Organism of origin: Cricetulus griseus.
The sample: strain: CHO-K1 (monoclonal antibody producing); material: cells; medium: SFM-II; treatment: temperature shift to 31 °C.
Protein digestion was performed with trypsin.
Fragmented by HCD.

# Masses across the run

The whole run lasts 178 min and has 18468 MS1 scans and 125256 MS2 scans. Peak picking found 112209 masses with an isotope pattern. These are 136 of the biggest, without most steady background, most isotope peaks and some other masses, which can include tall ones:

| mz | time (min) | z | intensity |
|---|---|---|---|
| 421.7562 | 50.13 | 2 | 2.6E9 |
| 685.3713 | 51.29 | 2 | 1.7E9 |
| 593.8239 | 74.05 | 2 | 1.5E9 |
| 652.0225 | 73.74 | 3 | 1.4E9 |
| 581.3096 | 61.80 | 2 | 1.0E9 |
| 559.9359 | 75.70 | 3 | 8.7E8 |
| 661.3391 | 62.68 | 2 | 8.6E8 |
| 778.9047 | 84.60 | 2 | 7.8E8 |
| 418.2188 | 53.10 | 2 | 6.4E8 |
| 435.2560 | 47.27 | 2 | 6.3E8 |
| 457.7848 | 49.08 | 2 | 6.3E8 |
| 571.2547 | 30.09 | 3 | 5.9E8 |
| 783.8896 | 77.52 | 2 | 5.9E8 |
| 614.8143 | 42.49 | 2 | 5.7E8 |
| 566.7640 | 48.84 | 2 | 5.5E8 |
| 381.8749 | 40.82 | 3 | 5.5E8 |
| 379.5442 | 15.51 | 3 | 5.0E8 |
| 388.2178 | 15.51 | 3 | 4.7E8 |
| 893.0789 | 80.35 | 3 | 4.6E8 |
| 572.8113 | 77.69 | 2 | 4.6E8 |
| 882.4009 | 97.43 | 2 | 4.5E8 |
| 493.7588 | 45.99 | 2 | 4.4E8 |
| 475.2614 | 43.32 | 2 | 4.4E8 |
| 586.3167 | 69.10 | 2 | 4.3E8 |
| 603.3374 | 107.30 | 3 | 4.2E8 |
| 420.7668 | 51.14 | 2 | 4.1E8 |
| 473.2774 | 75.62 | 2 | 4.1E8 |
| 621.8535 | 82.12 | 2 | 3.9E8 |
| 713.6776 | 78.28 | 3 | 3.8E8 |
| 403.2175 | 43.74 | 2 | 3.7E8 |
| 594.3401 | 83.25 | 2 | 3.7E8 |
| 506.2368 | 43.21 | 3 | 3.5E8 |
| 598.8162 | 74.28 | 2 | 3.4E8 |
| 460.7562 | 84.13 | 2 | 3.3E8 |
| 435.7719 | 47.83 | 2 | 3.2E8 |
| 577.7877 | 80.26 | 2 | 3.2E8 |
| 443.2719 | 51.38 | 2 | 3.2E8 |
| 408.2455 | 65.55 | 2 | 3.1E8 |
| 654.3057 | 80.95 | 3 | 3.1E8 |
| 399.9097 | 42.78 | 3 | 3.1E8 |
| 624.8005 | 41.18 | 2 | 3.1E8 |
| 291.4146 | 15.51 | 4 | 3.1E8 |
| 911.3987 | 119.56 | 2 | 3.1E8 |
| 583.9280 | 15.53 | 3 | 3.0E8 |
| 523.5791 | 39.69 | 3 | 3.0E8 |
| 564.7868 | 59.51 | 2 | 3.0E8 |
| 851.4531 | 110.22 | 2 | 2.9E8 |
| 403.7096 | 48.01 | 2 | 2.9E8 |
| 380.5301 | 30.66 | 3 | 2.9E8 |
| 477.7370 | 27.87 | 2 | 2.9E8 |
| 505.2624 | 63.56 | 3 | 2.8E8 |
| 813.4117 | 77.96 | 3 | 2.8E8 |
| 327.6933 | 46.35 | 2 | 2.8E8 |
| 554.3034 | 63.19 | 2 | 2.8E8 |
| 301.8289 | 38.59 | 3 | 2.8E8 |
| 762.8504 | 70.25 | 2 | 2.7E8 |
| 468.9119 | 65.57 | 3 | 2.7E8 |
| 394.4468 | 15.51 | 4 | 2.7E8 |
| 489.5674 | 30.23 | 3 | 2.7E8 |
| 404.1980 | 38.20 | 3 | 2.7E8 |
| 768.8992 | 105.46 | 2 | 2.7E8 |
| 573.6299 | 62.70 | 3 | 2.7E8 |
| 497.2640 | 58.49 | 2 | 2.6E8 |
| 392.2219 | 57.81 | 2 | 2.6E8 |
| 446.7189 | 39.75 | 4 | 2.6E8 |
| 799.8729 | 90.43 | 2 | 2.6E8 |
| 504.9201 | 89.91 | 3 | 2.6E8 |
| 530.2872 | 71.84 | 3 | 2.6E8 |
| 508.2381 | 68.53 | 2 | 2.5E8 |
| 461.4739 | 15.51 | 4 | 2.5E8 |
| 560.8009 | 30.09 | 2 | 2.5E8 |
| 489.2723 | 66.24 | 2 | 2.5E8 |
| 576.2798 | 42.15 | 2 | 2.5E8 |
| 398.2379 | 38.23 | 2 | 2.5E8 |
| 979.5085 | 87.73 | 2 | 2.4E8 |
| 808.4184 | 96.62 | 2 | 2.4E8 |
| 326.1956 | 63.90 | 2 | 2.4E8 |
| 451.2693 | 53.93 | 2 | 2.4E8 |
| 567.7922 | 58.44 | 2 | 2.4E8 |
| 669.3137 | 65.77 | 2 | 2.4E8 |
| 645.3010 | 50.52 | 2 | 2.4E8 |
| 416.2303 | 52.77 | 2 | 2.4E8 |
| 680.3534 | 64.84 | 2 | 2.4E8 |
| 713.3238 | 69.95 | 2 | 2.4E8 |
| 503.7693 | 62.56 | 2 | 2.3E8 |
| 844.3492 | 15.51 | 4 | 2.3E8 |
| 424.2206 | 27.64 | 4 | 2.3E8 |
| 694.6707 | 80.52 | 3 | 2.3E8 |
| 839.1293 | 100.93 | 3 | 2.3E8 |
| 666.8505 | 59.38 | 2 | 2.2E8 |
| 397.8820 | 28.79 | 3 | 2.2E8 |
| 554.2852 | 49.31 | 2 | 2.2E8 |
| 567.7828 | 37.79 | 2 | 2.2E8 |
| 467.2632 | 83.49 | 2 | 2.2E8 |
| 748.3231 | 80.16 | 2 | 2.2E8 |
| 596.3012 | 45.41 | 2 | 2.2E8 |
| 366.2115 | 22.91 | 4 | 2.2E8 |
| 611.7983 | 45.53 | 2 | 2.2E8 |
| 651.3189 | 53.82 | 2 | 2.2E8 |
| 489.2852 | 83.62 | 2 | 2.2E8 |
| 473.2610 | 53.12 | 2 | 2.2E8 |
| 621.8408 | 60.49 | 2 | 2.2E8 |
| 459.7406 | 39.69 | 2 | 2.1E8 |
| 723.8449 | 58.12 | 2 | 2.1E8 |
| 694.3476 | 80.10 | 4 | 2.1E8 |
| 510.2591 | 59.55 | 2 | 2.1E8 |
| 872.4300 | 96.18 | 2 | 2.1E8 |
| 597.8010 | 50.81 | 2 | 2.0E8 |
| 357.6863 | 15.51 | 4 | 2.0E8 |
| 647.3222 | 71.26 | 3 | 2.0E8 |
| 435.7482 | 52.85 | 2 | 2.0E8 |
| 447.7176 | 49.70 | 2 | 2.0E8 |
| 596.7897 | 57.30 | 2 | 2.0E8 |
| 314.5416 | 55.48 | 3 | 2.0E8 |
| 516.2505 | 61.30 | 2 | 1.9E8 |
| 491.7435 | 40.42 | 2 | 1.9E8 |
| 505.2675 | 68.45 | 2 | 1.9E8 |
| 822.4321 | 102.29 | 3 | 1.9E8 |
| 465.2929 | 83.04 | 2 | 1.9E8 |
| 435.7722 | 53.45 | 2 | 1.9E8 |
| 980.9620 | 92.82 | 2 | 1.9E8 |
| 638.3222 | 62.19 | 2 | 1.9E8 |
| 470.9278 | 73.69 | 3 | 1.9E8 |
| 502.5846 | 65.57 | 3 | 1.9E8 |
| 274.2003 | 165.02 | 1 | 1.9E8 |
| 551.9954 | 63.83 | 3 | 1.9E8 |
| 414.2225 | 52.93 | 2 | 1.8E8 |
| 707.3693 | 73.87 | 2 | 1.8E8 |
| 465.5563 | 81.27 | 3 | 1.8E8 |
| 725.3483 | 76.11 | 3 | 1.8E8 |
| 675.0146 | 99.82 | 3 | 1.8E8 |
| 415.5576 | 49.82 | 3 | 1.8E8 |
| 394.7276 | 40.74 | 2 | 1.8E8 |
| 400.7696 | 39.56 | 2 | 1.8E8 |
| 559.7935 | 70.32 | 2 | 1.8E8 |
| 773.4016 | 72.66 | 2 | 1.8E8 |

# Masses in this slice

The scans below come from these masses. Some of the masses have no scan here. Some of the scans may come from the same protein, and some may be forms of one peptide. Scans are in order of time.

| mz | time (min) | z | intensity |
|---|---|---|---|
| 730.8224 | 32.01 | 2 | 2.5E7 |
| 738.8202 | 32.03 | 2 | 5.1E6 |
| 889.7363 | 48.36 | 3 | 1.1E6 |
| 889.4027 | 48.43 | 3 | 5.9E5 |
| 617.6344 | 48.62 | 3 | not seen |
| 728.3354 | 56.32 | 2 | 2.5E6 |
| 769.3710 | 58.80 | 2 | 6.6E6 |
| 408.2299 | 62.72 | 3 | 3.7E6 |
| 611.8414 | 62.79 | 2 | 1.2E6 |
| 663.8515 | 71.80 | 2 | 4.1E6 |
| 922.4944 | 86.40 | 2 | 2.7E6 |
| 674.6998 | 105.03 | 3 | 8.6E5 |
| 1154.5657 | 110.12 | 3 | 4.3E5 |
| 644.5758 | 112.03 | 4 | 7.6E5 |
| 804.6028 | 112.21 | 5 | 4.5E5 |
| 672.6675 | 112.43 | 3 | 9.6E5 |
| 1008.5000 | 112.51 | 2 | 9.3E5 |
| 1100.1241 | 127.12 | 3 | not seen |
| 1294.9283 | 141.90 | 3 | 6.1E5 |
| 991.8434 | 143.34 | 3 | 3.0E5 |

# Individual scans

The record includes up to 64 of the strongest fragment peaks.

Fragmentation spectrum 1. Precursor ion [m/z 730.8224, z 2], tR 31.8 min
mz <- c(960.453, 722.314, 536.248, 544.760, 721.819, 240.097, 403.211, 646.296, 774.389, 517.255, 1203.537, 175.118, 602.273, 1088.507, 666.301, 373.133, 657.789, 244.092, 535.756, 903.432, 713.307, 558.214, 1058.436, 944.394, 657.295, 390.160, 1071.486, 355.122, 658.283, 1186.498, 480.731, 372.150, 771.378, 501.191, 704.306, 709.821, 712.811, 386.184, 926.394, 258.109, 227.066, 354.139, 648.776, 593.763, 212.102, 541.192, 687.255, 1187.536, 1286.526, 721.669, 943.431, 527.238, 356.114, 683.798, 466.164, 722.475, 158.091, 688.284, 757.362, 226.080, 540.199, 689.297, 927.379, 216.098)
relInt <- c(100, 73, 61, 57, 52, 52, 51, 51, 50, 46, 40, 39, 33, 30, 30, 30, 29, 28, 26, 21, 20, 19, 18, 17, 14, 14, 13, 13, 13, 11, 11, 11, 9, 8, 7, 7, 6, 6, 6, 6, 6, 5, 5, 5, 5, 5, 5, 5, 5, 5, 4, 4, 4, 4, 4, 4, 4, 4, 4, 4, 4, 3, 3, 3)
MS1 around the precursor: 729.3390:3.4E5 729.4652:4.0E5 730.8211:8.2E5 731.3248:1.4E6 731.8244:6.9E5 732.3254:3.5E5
Annotation: y1 (175.118), y3 (403.211), y4 (517.255), y5 (646.296), y6 (774.389), y7 (903.432), y8 (960.453), y8++ (480.731), y9 (1088.507), y9++ (544.760), y10 (1203.537), y10++ (602.273), y11++ (666.301), b2 (258.109), b3 (373.133), b4 (501.191), b5 (558.214), b6 (687.255), b8 (944.394), b9 (1058.436), b11 (1286.526), y1-NH3 (158.091), y3-NH3 (386.184), y6-NH3 (757.362), y8-NH3 (943.431), y9-NH3 (1071.486), y9-H2O++ (535.756), y9-NH3++ (536.248), y10-NH3++ (593.763), y11-H2O++ (657.295), y11-NH3++ (657.789), b2-H2O (240.097), b3-H2O (355.122), b5-H2O (540.199), b5-NH3 (541.192), precursor-H2O++ (721.819), precursor-NH3++ (722.314), int(NP) (212.102), int(QD-CO) (216.098), int(QD) (244.092), int(QDQ) (372.150)
Sequences that fit:
1. [Acetyl]-SQDQGEKENPMR [99%]

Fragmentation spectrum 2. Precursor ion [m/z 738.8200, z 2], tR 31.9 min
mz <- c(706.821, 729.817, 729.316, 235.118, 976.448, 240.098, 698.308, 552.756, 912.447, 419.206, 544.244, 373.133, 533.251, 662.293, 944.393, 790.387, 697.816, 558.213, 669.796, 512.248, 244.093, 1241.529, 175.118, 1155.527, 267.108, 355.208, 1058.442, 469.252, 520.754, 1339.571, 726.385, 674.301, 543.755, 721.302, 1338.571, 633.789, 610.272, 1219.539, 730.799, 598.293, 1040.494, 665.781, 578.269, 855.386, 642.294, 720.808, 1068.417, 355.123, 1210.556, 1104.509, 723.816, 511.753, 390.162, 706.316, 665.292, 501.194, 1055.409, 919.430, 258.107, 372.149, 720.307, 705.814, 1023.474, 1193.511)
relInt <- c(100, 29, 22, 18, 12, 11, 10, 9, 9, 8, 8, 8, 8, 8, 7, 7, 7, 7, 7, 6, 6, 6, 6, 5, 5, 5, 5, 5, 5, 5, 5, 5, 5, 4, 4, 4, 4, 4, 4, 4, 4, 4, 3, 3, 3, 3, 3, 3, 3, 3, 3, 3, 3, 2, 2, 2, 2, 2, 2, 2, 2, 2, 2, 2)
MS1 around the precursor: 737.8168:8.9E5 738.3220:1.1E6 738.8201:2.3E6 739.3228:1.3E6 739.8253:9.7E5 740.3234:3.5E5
Against scan 1, this peptide measures about 16.00 Da heavier. Recurring here: scan 1's b2, b3, b4, b5, b8, b9 and y1. Shifted by that mass: that scan's y3 to 419.206, y4 to 533.251, y5 to 662.293, y6 to 790.387, y7 to 919.430.
Annotation: y1 (175.118), y3 (419.206), y4 (533.251), y5 (662.293), y6 (790.387), y7 (919.430), y8 (976.448), y9 (1104.509), y9++ (552.756), y10 (1219.539), y10++ (610.272), y11++ (674.301), b2 (258.107), b3 (373.133), b4 (501.194), b5 (558.213), b8 (944.393), b9 (1058.442), y3-CH4SO (355.208), y4-CH4SO (469.252), y5-CH4SO (598.293), y6-CH4SO (726.385), y8-CH4SO (912.447), y9-H2O++ (543.755), y9-NH3++ (544.244), y10-CH4SO++ (578.269), y11-H2O++ (665.292), y11-NH3++ (665.781), b2-H2O (240.098), b3-H2O (355.123), precursor-CH4SO++ (706.821), precursor-H2O++ (729.817), int(QDQ) (372.149)
Sequences that fit:
1. [Acetyl]-SQDQGEKENPM[Oxidation]R [99%]

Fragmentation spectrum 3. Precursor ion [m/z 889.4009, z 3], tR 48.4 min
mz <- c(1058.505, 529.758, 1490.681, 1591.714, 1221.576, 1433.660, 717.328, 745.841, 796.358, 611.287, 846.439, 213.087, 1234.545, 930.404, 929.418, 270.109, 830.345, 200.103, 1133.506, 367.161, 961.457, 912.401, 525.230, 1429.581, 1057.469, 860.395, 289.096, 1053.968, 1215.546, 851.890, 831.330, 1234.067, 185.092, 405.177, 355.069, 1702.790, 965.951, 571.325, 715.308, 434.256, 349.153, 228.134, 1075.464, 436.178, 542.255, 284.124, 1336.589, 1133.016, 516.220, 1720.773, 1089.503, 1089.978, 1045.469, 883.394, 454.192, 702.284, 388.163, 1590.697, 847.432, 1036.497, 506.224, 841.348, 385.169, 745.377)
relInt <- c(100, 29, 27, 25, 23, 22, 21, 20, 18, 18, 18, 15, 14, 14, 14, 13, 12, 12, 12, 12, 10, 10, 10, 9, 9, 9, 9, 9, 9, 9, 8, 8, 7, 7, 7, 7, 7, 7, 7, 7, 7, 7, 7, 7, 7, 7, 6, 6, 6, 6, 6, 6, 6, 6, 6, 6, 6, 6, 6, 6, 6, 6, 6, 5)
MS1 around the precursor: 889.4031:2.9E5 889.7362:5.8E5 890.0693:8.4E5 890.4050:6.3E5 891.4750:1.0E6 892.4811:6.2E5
Annotation: y4 (434.256), y5 (571.325), y7 (745.377), y8 (846.439), y9 (961.457), y10 (1058.505), y10++ (529.758), y11 (1221.576), y11++ (611.287), y12 (1336.589), y13 (1433.660), y13++ (717.328), y14 (1490.681), y14++ (745.841), y15 (1591.714), y15++ (796.358), y16++ (860.395), y19++ (1053.968), y20++ (1089.503), y21++ (1133.016), y23++ (1234.067), b2 (200.103), b10 (1075.464), y16-NH3++ (851.890), y19-NH3++ (1045.469), b3-NH3 (284.124), b4-NH3 (385.169), b6-H2O (542.255), b7-H2O (702.284), b8-H2O (830.345), b8-NH3 (831.330), b9-H2O (929.418), b9-NH3 (930.404), b10-H2O (1057.469), b12-H2O (1215.546), b15-H2O (1590.697), precursor-H2O+++ (883.394), int(PD-CO) (185.092), int(PD) (213.087), int(QV) (228.134), int(GPD) (270.109), int(C[Carbamidomethyl]Q) (289.096), int(C[Carbamidomethyl]QV) (388.163), int(C[Carbamidomethyl]QVQ) (516.220)
Sequences that fit:
1. QATTSAC[Carbamidomethyl]QVQTGPDYPDTSSHSSLK [99%]

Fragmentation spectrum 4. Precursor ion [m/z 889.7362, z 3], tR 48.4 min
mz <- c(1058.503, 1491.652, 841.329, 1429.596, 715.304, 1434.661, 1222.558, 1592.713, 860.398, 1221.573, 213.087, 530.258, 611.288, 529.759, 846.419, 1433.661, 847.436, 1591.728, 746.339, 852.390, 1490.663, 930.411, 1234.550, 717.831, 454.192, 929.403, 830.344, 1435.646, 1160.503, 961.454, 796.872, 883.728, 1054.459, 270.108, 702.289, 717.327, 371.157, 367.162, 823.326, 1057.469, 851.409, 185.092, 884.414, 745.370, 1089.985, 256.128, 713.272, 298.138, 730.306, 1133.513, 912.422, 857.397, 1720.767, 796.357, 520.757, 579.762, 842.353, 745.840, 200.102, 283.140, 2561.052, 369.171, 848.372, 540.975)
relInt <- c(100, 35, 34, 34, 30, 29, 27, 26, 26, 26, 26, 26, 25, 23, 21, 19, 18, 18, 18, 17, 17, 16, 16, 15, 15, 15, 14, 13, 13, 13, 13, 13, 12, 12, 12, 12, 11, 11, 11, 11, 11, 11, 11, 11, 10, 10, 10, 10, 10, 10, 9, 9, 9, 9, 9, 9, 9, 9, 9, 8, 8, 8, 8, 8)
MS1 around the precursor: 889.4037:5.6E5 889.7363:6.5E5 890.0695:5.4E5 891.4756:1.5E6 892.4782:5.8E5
Compared with scan 3, this peptide measures about 1.01 Da heavier. Shared peaks include that scan's y11, y11++, y13, y13++, y14, y14++, y15 and y15++. Shifted by that mass, divided by the ion's charge: that scan's y19++ to 1054.459, y20++ to 1089.985, y21++ to 1133.513.
Annotation: y7 (745.370), y8 (846.419), y9 (961.454), y10 (1058.503), y10++ (529.759), y11 (1221.573), y11++ (611.288), y13 (1433.661), y13++ (717.327), y14 (1490.663), y14++ (745.840), y15 (1591.728), y15++ (796.357), y16 (1720.767), y19++ (1054.459), y20++ (1089.985), y21++ (1133.513), b2 (200.102), b8 (848.372), b12 (1234.550), y10-H2O++ (520.757), y16-NH3++ (852.390), b3-H2O (283.140), b7-H2O (702.289), b8-H2O (830.344), b9-H2O (929.403), b9-NH3 (930.411), b11-NH3 (1160.503), b14-NH3 (1429.596), precursor-H2O+++ (883.728), int(PD-CO) (185.092), int(PD) (213.087), int(TGP) (256.128), int(GPD) (270.108), int(TGPD) (371.157), y10++ M+1 (530.258), y13++ M+1 (717.831), y13 M+1 (1434.661)
Sequences that fit:
1. QATTSAC[Carbamidomethyl]QVQ[Deamidated]TGPDYPDTSSHSSLK [50%]
2. QATTSAC[Carbamidomethyl]QVQTGPDYPDTSSHSSLK as its M+1 isotope [35%]

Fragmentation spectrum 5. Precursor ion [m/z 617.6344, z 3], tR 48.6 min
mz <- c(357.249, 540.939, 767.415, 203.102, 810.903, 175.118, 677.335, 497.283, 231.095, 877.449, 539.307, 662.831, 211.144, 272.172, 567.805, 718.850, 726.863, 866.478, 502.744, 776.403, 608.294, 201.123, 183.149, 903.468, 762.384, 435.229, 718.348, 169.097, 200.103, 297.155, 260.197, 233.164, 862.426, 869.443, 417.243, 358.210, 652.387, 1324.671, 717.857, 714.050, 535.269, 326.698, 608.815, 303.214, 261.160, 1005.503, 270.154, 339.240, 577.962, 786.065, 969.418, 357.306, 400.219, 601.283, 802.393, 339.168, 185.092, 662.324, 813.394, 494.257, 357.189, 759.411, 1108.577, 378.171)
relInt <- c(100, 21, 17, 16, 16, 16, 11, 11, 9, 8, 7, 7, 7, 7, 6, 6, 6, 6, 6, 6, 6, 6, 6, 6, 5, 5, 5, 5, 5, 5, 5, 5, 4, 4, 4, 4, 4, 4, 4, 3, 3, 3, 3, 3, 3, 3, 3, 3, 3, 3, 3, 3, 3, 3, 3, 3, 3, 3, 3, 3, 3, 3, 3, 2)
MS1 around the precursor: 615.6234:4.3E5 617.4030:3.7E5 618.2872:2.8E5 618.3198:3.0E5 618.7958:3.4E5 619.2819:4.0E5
Annotation: y1 (175.118), y4 (539.307), y4++ (270.154), y5 (652.387), y5++ (326.698), y6 (767.415), y7 (866.478), y9 (1108.577), y11 (1324.671), y11++ (662.831), y12++ (726.863), y13++ (762.384), y14++ (810.903), y14+++ (540.939), b2 (231.095), y12-H2O++ (717.857), y12-NH3++ (718.348), y14-NH3++ (802.393), a2 (203.102), int(PAQ) (297.155), y12-NH3++ M+1 (718.850)
Sequences that fit:
1. TEPAQSENQVDIHNLR [99%]

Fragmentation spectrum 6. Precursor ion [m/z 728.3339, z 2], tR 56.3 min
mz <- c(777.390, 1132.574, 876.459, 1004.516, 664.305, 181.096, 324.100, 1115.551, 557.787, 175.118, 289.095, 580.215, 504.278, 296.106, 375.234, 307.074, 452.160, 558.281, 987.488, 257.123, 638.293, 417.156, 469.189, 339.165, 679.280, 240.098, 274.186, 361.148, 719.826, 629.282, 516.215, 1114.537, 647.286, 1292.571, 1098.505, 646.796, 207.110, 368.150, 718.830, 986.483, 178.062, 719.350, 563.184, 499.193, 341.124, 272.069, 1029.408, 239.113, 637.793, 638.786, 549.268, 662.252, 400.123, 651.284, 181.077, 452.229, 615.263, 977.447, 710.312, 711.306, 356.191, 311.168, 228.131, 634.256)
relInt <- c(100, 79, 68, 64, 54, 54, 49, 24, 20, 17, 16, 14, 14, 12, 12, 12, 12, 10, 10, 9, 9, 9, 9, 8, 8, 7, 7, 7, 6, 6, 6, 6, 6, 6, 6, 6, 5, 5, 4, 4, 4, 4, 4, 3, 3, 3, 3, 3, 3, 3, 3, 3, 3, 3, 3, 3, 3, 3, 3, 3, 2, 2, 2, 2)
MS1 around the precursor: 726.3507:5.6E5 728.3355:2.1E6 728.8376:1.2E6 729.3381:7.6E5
Annotation: y1 (175.118), y2 (274.186), y3 (375.234), y4 (504.278), y5 (664.305), y6 (777.390), y7 (876.459), y8 (1004.516), y9 (1132.574), b2 (324.100), b3 (452.160), b4 (580.215), b5 (679.280), y5-NH3 (647.286), y8-NH3 (987.488), y9-NH3 (1115.551), y9-H2O++ (557.787), y9-NH3++ (558.281), y10-NH3++ (638.293), b5-NH3 (662.252), a2 (296.106), precursor-NH3++ (719.826), int(QQ) (257.123), int(C[Carbamidomethyl]Q) (289.095), int(QQV) (356.191), int(C[Carbamidomethyl]QQ) (417.156)
Sequences that fit:
1. YC[Carbamidomethyl]QQVLC[Carbamidomethyl]ETVR [99%]

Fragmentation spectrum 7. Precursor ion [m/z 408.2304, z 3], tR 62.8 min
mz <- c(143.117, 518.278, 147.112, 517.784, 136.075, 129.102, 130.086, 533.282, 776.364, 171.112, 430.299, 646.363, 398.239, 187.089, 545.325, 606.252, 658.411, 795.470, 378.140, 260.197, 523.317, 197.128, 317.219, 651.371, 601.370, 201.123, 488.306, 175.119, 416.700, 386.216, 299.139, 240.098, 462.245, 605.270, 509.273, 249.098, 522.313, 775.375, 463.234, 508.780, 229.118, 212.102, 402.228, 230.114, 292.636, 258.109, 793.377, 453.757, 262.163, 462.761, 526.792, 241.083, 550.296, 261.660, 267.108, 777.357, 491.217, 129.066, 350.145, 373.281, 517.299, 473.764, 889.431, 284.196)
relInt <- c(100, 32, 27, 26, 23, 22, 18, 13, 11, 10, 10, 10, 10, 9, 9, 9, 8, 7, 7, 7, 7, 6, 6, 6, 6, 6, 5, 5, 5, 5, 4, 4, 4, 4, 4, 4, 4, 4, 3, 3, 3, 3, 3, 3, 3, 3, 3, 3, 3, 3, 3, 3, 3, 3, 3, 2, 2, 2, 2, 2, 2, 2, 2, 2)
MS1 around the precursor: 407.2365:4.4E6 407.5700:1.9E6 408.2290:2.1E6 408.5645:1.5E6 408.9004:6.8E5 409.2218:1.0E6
Annotation: y1 (147.112), y2 (260.197), y3 (317.219), y4 (430.299), y5 (545.325), y6 (658.411), y7 (795.470), y7++ (398.239), y8++ (462.761), y9++ (526.792), b2 (171.112), b7 (793.377), y1-H2O (129.102), y1-NH3 (130.086), y8-H2O++ (453.757), y9-H2O++ (517.784), y9-NH3++ (518.278), b7-H2O (775.375), b7-NH3 (776.364), b8-NH3 (889.431), a2 (143.117), precursor-H2O+++ (402.228), int(ID-CO) (201.123), int(ID) (229.118), int(QE-CO) (230.114), int(QE-H2O) (240.098), int(EH-H2O) (249.098), int(QE) (258.109), int(EH) (267.108), int(LGI) (284.196)
Sequences that fit:
1. GIQEHIDLGIK [99%]

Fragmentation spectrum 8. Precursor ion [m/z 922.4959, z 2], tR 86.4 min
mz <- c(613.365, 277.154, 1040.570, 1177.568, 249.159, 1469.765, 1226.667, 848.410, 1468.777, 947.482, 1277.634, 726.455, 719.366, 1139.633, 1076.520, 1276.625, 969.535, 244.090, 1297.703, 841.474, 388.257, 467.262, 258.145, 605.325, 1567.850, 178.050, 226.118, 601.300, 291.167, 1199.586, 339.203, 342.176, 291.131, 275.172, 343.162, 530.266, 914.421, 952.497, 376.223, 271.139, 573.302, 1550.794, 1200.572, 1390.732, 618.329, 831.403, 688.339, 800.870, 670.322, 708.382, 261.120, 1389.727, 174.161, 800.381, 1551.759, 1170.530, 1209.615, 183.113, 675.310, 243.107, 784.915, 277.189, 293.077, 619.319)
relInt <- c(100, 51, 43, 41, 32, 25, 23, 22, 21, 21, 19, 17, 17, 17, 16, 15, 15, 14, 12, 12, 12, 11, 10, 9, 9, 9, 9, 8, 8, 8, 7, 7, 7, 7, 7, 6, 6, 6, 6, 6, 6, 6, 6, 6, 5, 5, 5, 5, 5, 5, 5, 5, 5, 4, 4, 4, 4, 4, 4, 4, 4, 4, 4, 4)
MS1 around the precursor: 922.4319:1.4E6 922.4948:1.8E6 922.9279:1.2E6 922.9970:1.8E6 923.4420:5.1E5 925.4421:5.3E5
Annotation: y2 (275.172), y3 (388.257), y5 (613.365), y6 (726.455), y7 (841.474), y8 (969.535), y9 (1040.570), y10 (1139.633), y11 (1226.667), y12 (1297.703), y14 (1468.777), y15 (1567.850), b2 (277.154), b3 (376.223), b6 (618.329), y2-NH3 (258.145), y8-NH3 (952.497), y11-NH3++ (605.325), y15-NH3 (1550.794), b5-NH3 (530.266), b6-NH3 (601.300), b7-NH3 (688.339), a2 (249.159), int(PQ) (226.118), int(GNA) (243.107), int(QD) (244.090), int(VGN) (271.139), int(IPQ) (339.203), int(VGNA) (342.176), int(PQLQ) (467.262)
Sequences that fit:
1. IYVGNASVAQDIPQLQK [99%]

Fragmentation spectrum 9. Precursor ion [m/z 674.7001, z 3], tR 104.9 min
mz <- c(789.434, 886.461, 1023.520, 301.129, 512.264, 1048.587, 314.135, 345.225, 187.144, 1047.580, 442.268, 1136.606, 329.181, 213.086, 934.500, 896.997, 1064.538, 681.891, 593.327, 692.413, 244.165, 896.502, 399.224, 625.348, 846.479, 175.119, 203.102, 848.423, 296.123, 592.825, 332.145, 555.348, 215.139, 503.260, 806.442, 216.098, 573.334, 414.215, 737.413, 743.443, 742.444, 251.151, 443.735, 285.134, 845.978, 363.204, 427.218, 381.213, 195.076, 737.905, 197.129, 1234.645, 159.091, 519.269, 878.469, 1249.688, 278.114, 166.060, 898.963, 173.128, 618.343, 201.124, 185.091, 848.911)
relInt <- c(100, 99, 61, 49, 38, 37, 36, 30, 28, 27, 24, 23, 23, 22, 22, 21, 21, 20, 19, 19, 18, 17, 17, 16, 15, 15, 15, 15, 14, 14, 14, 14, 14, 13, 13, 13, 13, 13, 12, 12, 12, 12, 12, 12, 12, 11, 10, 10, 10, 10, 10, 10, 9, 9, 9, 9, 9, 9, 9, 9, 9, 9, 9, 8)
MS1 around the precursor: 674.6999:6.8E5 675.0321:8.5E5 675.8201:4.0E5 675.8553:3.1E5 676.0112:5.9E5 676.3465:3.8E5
Annotation: y1 (175.119), y3 (345.225), y5 (573.334), y8 (886.461), y8++ (443.735), y9 (1023.520), y9++ (512.264), y10 (1136.606), y11 (1249.688), y11++ (625.348), y12++ (681.891), y14++ (789.434), y15++ (845.978), y16++ (896.502), b3 (332.145), y9-H2O++ (503.260), b2-H2O (213.086), b3-H2O (314.135), b4-H2O (427.218), a2 (203.102), int(IS-CO) (173.128), int(TI-CO) (187.144), int(TI-H2O) (197.129), int(IS) (201.124), int(TI) (215.139), int(SQ) (216.098), int(IH) (251.151), int(ISQ) (329.181), int(LDIG) (399.224), int(ISQL) (442.268), y15++ M+1 (846.479), y16++ M+1 (896.997)
Sequences that fit:
1. ETTISQLLIHPTDLDIGR [99%]

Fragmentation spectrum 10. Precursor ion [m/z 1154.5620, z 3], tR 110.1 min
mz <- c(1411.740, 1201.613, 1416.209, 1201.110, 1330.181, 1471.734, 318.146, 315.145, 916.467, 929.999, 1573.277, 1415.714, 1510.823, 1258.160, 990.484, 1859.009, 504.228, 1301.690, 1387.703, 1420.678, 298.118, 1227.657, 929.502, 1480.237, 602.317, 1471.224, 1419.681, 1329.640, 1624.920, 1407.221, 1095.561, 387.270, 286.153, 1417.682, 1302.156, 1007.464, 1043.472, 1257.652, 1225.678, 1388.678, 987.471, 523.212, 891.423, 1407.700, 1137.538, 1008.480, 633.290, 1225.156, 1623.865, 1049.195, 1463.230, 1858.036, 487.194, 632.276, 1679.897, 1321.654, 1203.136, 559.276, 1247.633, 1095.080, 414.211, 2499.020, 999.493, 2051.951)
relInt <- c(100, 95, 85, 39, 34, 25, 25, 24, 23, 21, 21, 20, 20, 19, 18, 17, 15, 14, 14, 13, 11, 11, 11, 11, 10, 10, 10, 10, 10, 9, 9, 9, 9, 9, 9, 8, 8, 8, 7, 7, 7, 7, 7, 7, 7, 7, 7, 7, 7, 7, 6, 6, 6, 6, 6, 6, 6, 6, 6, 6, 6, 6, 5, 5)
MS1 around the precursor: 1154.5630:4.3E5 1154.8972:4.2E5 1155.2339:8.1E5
Annotation: y3 (387.270), y8 (916.467), y11 (1227.657), y13 (1411.740), y14 (1510.823), y15 (1623.865), y17 (1858.036), y17++ (929.502), y20++ (1095.080), y22++ (1201.110), y23++ (1257.652), y27++ (1415.714), b3 (318.146), b4 (504.228), b5 (632.276), b27++ (1416.209), y27-NH3++ (1407.221), y28-NH3++ (1471.224), b10-H2O (1043.472), int(VW) (286.153), int(WQ) (315.145), int(VWQ) (414.211), int(WQGD) (487.194), y17++ M+1 (929.999), y22++ M+1 (1201.613), y23++ M+1 (1258.160), y28-NH3++ M+1 (1471.734)
Sequences that fit:
1. SMVWQGDGSLPDTTEPHLVPSPTLPSTEDVIR [90%]

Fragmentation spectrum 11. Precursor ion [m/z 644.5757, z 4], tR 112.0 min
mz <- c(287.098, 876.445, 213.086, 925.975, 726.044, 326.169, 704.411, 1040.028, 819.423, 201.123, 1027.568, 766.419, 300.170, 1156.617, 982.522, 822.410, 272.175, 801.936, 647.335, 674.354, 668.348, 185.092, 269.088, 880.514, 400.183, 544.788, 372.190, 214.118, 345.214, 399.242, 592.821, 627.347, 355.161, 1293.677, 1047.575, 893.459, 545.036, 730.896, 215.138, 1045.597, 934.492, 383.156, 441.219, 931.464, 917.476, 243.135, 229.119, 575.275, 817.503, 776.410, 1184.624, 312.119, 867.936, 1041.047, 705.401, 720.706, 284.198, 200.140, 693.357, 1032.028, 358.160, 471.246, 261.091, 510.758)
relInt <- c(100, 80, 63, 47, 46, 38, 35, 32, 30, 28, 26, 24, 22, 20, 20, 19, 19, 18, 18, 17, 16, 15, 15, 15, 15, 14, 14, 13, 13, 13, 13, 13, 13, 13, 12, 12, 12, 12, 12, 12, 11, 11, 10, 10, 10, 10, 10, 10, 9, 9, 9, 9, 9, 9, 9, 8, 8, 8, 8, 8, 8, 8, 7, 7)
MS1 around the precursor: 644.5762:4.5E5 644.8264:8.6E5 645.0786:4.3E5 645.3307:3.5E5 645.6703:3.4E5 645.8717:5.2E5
Annotation: y3 (441.219), y5 (668.348), y8 (1027.568), y9 (1156.617), y10 (1293.677), y10++ (647.335), y14++ (819.423), y15++ (876.445), y16++ (925.975), y17++ (982.522), y18++ (1040.028), y19+++ (726.044), b3 (287.098), b4 (400.183), y15-NH3++ (867.936), b3-H2O (269.088), b4-NH3 (383.156), a4 (372.190), int(PD-CO) (185.092), int(SL) (201.123), int(PD) (213.086), int(VN) (214.118), int(DI) (229.119), int(LPD) (326.169)
Sequences that fit:
1. DGNLPDIVNSGSLHEFLVNLHER [99%]

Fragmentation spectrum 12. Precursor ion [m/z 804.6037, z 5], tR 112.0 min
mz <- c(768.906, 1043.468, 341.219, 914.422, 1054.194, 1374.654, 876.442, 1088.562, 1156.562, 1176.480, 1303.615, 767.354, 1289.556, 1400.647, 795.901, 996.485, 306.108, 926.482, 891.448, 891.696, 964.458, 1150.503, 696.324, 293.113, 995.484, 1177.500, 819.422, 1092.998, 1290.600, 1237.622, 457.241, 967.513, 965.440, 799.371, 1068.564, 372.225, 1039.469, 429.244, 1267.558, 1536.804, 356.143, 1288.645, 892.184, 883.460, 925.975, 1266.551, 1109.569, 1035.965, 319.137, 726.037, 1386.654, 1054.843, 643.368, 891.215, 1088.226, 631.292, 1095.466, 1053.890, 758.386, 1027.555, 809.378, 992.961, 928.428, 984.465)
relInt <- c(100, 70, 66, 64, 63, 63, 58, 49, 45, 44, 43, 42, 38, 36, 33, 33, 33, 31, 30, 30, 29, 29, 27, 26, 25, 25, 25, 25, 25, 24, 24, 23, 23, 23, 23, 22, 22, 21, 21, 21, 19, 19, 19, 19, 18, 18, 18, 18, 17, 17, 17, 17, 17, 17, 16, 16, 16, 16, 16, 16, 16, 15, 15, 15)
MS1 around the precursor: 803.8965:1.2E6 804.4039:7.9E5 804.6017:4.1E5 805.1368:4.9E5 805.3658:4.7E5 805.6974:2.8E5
Annotation: y8 (1027.555), y14++ (819.422), y15++ (876.442), y16++ (925.975), y19++ (1088.562), y19+++ (726.037), b5 (457.241), b8 (758.386), b16-H2O++ (799.371), a5 (429.244), y16++ M+1 (926.482)
Sequences that fit:
1. QASGIPGFTPTEEKDGNLPDIVNSGSLHEFLVNLHER as its M+1 isotope [50%]
2. QASGIPGFTPTEEKDGN[Deamidated]LPDIVNSGSLHEFLVNLHER [10%]

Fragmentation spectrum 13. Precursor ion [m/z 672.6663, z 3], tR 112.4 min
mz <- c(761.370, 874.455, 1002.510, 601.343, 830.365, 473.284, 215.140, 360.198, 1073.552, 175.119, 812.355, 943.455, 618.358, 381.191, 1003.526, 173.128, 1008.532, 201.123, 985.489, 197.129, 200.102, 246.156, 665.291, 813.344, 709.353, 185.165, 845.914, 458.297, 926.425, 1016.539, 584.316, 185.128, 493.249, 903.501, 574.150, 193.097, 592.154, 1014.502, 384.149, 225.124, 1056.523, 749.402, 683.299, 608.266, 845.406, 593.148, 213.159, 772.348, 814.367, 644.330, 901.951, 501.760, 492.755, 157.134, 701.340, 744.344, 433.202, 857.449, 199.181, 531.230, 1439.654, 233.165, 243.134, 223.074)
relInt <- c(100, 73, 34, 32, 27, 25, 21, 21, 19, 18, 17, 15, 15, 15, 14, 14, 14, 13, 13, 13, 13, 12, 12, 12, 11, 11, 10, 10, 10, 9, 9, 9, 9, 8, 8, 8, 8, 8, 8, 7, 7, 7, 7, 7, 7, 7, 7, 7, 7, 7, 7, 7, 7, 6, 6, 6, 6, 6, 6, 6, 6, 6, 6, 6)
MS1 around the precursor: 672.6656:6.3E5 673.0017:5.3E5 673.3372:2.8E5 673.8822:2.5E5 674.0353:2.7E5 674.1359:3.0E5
Annotation: y1 (175.119), y2 (246.156), y3 (360.198), y4 (473.284), y5 (601.343), y6 (761.370), y6++ (381.191), y7 (874.455), y8 (1002.510), y8++ (501.760), y9 (1073.552), b2 (243.134), b7 (683.299), b8 (830.365), b9 (943.455), y5-NH3 (584.316), y6-NH3 (744.344), y8-NH3 (985.489), y9-NH3 (1056.523), b2-H2O (225.124), b6-H2O (608.266), b7-H2O (665.291), b8-H2O (812.355), b8-NH3 (813.344), b9-NH3 (926.425), a2 (215.140), int(LA-CO) (157.134), int(LA) (185.128), int(AQ) (200.102), int(GPND) (384.149)
Sequences that fit:
1. EIGPNDGFLAQLC[Carbamidomethyl]QLNAR [99%]

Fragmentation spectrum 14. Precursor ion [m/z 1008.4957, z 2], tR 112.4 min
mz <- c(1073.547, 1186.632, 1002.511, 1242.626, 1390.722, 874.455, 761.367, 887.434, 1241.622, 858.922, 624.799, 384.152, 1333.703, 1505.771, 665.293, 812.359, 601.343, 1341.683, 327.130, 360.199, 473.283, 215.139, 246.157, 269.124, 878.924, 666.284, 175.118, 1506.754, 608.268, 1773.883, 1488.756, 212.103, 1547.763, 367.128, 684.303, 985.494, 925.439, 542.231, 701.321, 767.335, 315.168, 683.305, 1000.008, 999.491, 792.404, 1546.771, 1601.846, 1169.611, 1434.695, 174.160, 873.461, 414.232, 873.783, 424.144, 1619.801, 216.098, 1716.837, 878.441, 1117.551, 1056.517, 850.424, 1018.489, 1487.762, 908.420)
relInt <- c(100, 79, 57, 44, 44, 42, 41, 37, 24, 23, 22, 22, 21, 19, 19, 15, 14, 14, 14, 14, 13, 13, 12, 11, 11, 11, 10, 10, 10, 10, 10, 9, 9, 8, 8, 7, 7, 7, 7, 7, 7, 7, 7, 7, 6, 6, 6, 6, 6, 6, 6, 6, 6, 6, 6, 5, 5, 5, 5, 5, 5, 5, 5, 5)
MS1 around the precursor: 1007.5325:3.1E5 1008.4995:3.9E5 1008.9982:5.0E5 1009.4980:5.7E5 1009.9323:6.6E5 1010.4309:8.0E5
Same neutral mass as scan 13, at another charge and at about the same time. Recurring here: scan 13's y2, y3, y4, y5, y6, y7, y8 and y9.
Annotation: y1 (175.118), y2 (246.157), y3 (360.199), y4 (473.283), y5 (601.343), y6 (761.367), y7 (874.455), y8 (1002.511), y9 (1073.547), y10 (1186.632), y11 (1333.703), y12 (1390.722), y13 (1505.771), y14 (1619.801), y15 (1716.837), y15++ (858.922), y16 (1773.883), y16++ (887.434), b7 (683.305), y8-NH3 (985.494), y9-NH3 (1056.517), y10-NH3 (1169.611), y13-H2O (1487.762), y15-NH3++ (850.424), y16-H2O++ (878.441), y16-NH3++ (878.924), b6-H2O (608.268), b7-H2O (665.293), b7-NH3 (666.284), b8-H2O (812.359), b9-H2O (925.439), a2 (215.139), precursor-H2O++ (999.491), int(PN) (212.103), int(GPN) (269.124), int(PND) (327.130), int(GPND) (384.152)
Sequences that fit:
1. EIGPNDGFLAQLC[Carbamidomethyl]QLNAR [99%]

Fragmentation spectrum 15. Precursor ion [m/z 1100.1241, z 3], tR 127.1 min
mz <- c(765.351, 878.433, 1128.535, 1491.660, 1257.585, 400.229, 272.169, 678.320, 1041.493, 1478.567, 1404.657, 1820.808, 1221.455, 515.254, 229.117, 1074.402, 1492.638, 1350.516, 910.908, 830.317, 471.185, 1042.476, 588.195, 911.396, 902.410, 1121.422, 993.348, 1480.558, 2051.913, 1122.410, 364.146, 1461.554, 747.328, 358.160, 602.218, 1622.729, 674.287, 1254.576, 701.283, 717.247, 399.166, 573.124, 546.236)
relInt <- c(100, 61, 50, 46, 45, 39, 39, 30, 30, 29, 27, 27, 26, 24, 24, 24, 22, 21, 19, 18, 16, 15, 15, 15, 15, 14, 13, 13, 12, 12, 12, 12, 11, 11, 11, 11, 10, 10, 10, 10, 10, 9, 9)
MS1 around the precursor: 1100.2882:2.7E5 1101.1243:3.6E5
Annotation: y2 (272.169), y3 (400.229), y4 (515.254), y5 (678.320), y6 (765.351), y7 (878.433), y8 (1041.493), y9 (1128.535), y10 (1257.585), y11 (1404.657), y12 (1491.660), y13 (1622.729), y15 (1820.808), y15++ (910.908), b2 (229.117), b3 (358.160), b6 (701.283), b7 (830.317), b9 (1074.402), b10 (1221.455), b11 (1350.516), b12 (1478.567), y6-H2O (747.328), y15-NH3++ (902.410), b12-NH3 (1461.554), int(PDMED) (588.195)
Sequences that fit:
1. VEEPDMEDEFEQPTMSFESYLSYDQPR [99%]

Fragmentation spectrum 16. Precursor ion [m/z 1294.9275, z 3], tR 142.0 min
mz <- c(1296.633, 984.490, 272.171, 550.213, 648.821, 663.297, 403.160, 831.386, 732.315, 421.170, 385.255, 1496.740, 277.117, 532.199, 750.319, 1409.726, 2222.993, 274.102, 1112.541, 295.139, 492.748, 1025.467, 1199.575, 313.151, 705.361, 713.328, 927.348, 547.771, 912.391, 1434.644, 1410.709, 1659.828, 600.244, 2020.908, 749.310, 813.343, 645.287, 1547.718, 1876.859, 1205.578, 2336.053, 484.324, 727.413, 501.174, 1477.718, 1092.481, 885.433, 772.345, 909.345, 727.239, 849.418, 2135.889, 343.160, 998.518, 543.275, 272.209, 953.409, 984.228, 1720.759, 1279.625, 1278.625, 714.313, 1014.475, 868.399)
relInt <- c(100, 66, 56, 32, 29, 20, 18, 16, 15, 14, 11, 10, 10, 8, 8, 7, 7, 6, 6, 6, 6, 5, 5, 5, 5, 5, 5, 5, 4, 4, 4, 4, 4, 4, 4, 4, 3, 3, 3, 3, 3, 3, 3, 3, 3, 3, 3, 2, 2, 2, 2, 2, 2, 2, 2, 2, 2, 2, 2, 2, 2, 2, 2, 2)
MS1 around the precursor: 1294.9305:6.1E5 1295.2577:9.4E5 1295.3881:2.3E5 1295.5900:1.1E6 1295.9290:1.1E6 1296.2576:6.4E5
Annotation: y2 (272.171), y3 (385.255), y4 (484.324), y6 (727.413), y8 (984.490), y8++ (492.748), y9 (1112.541), y10 (1199.575), y11 (1296.633), y11++ (648.821), y12 (1409.726), y12++ (705.361), y13 (1496.740), y14 (1659.828), y16 (1876.859), y18 (2020.908), y20 (2222.993), y21 (2336.053), b3 (274.102), b4 (421.170), b5 (550.213), b6 (663.297), b7 (750.319), b10 (1092.481), b11 (1205.578), b13 (1434.644), b14 (1547.718), y9-H2O++ (547.771), y11-H2O (1278.625), b4-H2O (403.160), b5-H2O (532.199), b6-H2O (645.287), b7-H2O (732.315), b8-H2O (831.386), int(FE) (277.117), int(PSQ-H2O) (295.139), int(PSQ) (313.151), int(VQD) (343.160), int(PC[Carbamidomethyl]NE) (501.174), int(PC[Carbamidomethyl]NEV) (600.244), int(PC[Carbamidomethyl]NEVI) (713.328), y11-H2O M+1 (1279.625)
Sequences that fit:
1. [Acetyl]-SGSFELSVQDLNDLLSDGSGC[Carbamidomethyl]YSLPSQPC[Carbamidomethyl]NEVIPR [99%]

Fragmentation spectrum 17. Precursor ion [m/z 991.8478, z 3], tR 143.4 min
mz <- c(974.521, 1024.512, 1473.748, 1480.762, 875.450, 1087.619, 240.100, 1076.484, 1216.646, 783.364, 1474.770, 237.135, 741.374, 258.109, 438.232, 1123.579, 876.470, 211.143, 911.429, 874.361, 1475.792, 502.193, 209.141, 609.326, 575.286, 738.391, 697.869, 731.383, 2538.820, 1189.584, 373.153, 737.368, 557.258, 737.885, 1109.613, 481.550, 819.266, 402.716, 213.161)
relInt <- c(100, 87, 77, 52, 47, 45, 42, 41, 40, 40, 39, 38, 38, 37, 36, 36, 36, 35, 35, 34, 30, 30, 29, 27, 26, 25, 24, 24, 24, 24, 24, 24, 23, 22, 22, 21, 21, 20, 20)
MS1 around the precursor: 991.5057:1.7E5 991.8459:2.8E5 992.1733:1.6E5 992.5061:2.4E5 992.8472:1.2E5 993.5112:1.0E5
Annotation: y5 (609.326), y7 (783.364), y8 (911.429), y9 (1024.512), y10 (1123.579), y13 (1480.762), b8 (741.374), b15-H2O (1475.792), int(PGDSSL) (557.258)
Sequences that fit:
1. ALPGDSSLPTDVQLVTQQVIQCAYDIAK [90%]

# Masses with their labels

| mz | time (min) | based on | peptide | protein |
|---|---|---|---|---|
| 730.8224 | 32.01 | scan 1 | [Acetyl]-SQDQGEKENPMR | Rpl11 |
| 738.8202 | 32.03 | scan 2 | [Acetyl]-SQDQGEKENPM[Oxidation]R | Rpl11 |
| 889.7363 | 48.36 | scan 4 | QATTSAC[Carbamidomethyl]QVQ[Deamidated]TGPDYPDTSSHSSLK (uncertain) | Git2 |
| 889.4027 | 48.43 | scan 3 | QATTSAC[Carbamidomethyl]QVQTGPDYPDTSSHSSLK | Git2 |
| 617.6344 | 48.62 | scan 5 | TEPAQSENQVDIHNLR | Sh3pxd2b |
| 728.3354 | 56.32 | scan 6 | YC[Carbamidomethyl]QQVLC[Carbamidomethyl]ETVR | Cytochrome P450 20A1 isoform X3 (A0A9J7F765) |
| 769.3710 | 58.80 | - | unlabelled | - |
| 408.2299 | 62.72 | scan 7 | GIQEHIDLGIK | Rpl11 |
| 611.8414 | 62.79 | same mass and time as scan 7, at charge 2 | GIQEHIDLGIK | Rpl11 |
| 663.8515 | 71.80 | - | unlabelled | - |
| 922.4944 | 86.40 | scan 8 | IYVGNASVAQDIPQLQK | Dusp3 |
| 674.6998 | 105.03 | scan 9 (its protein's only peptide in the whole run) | ETTISQLLIHPTDLDIGR | Kirrel1 (rests on one peptide) |
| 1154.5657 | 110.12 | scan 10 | SMVWQGDGSLPDTTEPHLVPSPTLPSTEDVIR | Git2 |
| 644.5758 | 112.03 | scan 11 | DGNLPDIVNSGSLHEFLVNLHER | Cytochrome P450 20A1 isoform X3 (A0A9J7F765) |
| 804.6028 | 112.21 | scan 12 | QASGIPGFTPTEEKDGNLPDIVNSGSLHEFLVNLHER as its M+1 isotope (only a guess) | Cytochrome P450 20A1 isoform X3 (A0A9J7F765), if the peptide is right |
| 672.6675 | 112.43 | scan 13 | EIGPNDGFLAQLC[Carbamidomethyl]QLNAR | Dusp3 |
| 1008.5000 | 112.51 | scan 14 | EIGPNDGFLAQLC[Carbamidomethyl]QLNAR | Dusp3 |
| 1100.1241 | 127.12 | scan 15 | VEEPDMEDEFEQPTMSFESYLSYDQPR | Rpl11 |
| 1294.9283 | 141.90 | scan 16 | [Acetyl]-SGSFELSVQDLNDLLSDGSGC[Carbamidomethyl]YSLPSQPC[Carbamidomethyl]NEVIPR | Dusp3 |
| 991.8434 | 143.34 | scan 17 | ALPGDSSLPTDVQLVTQQVIQCAYDIAK | Git2 |

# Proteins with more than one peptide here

- Scans 1, 2, 7 and 15: 3 peptides of Elongin-A (Rpl11, A0A8C2MP66). These scans cover residues 2-13, 108-118 and 496-522 of its 882 residues.
- Scans 3, 4, 10 and 17: 3 peptides of ARF GTPase-activating protein GIT2 isoform X11 (Git2, A0A9J7FYN1). These scans cover residues 479-503, 615-646 and 718-745 of its 760 residues.
- Scans 6 and 11: 2 peptides of Cytochrome P450 20A1 isoform X3 (LOC100768685, A0A9J7F765). These scans cover residues 50-72 and 333-343 of its 470 residues. Scan 12 may belong here too.
- Scans 8, 13, 14 and 16: 3 peptides of Dual specificity protein phosphatase (Dusp3, A0A8C2M4X6). These scans cover residues 27-78 and 184-201 of its 210 residues.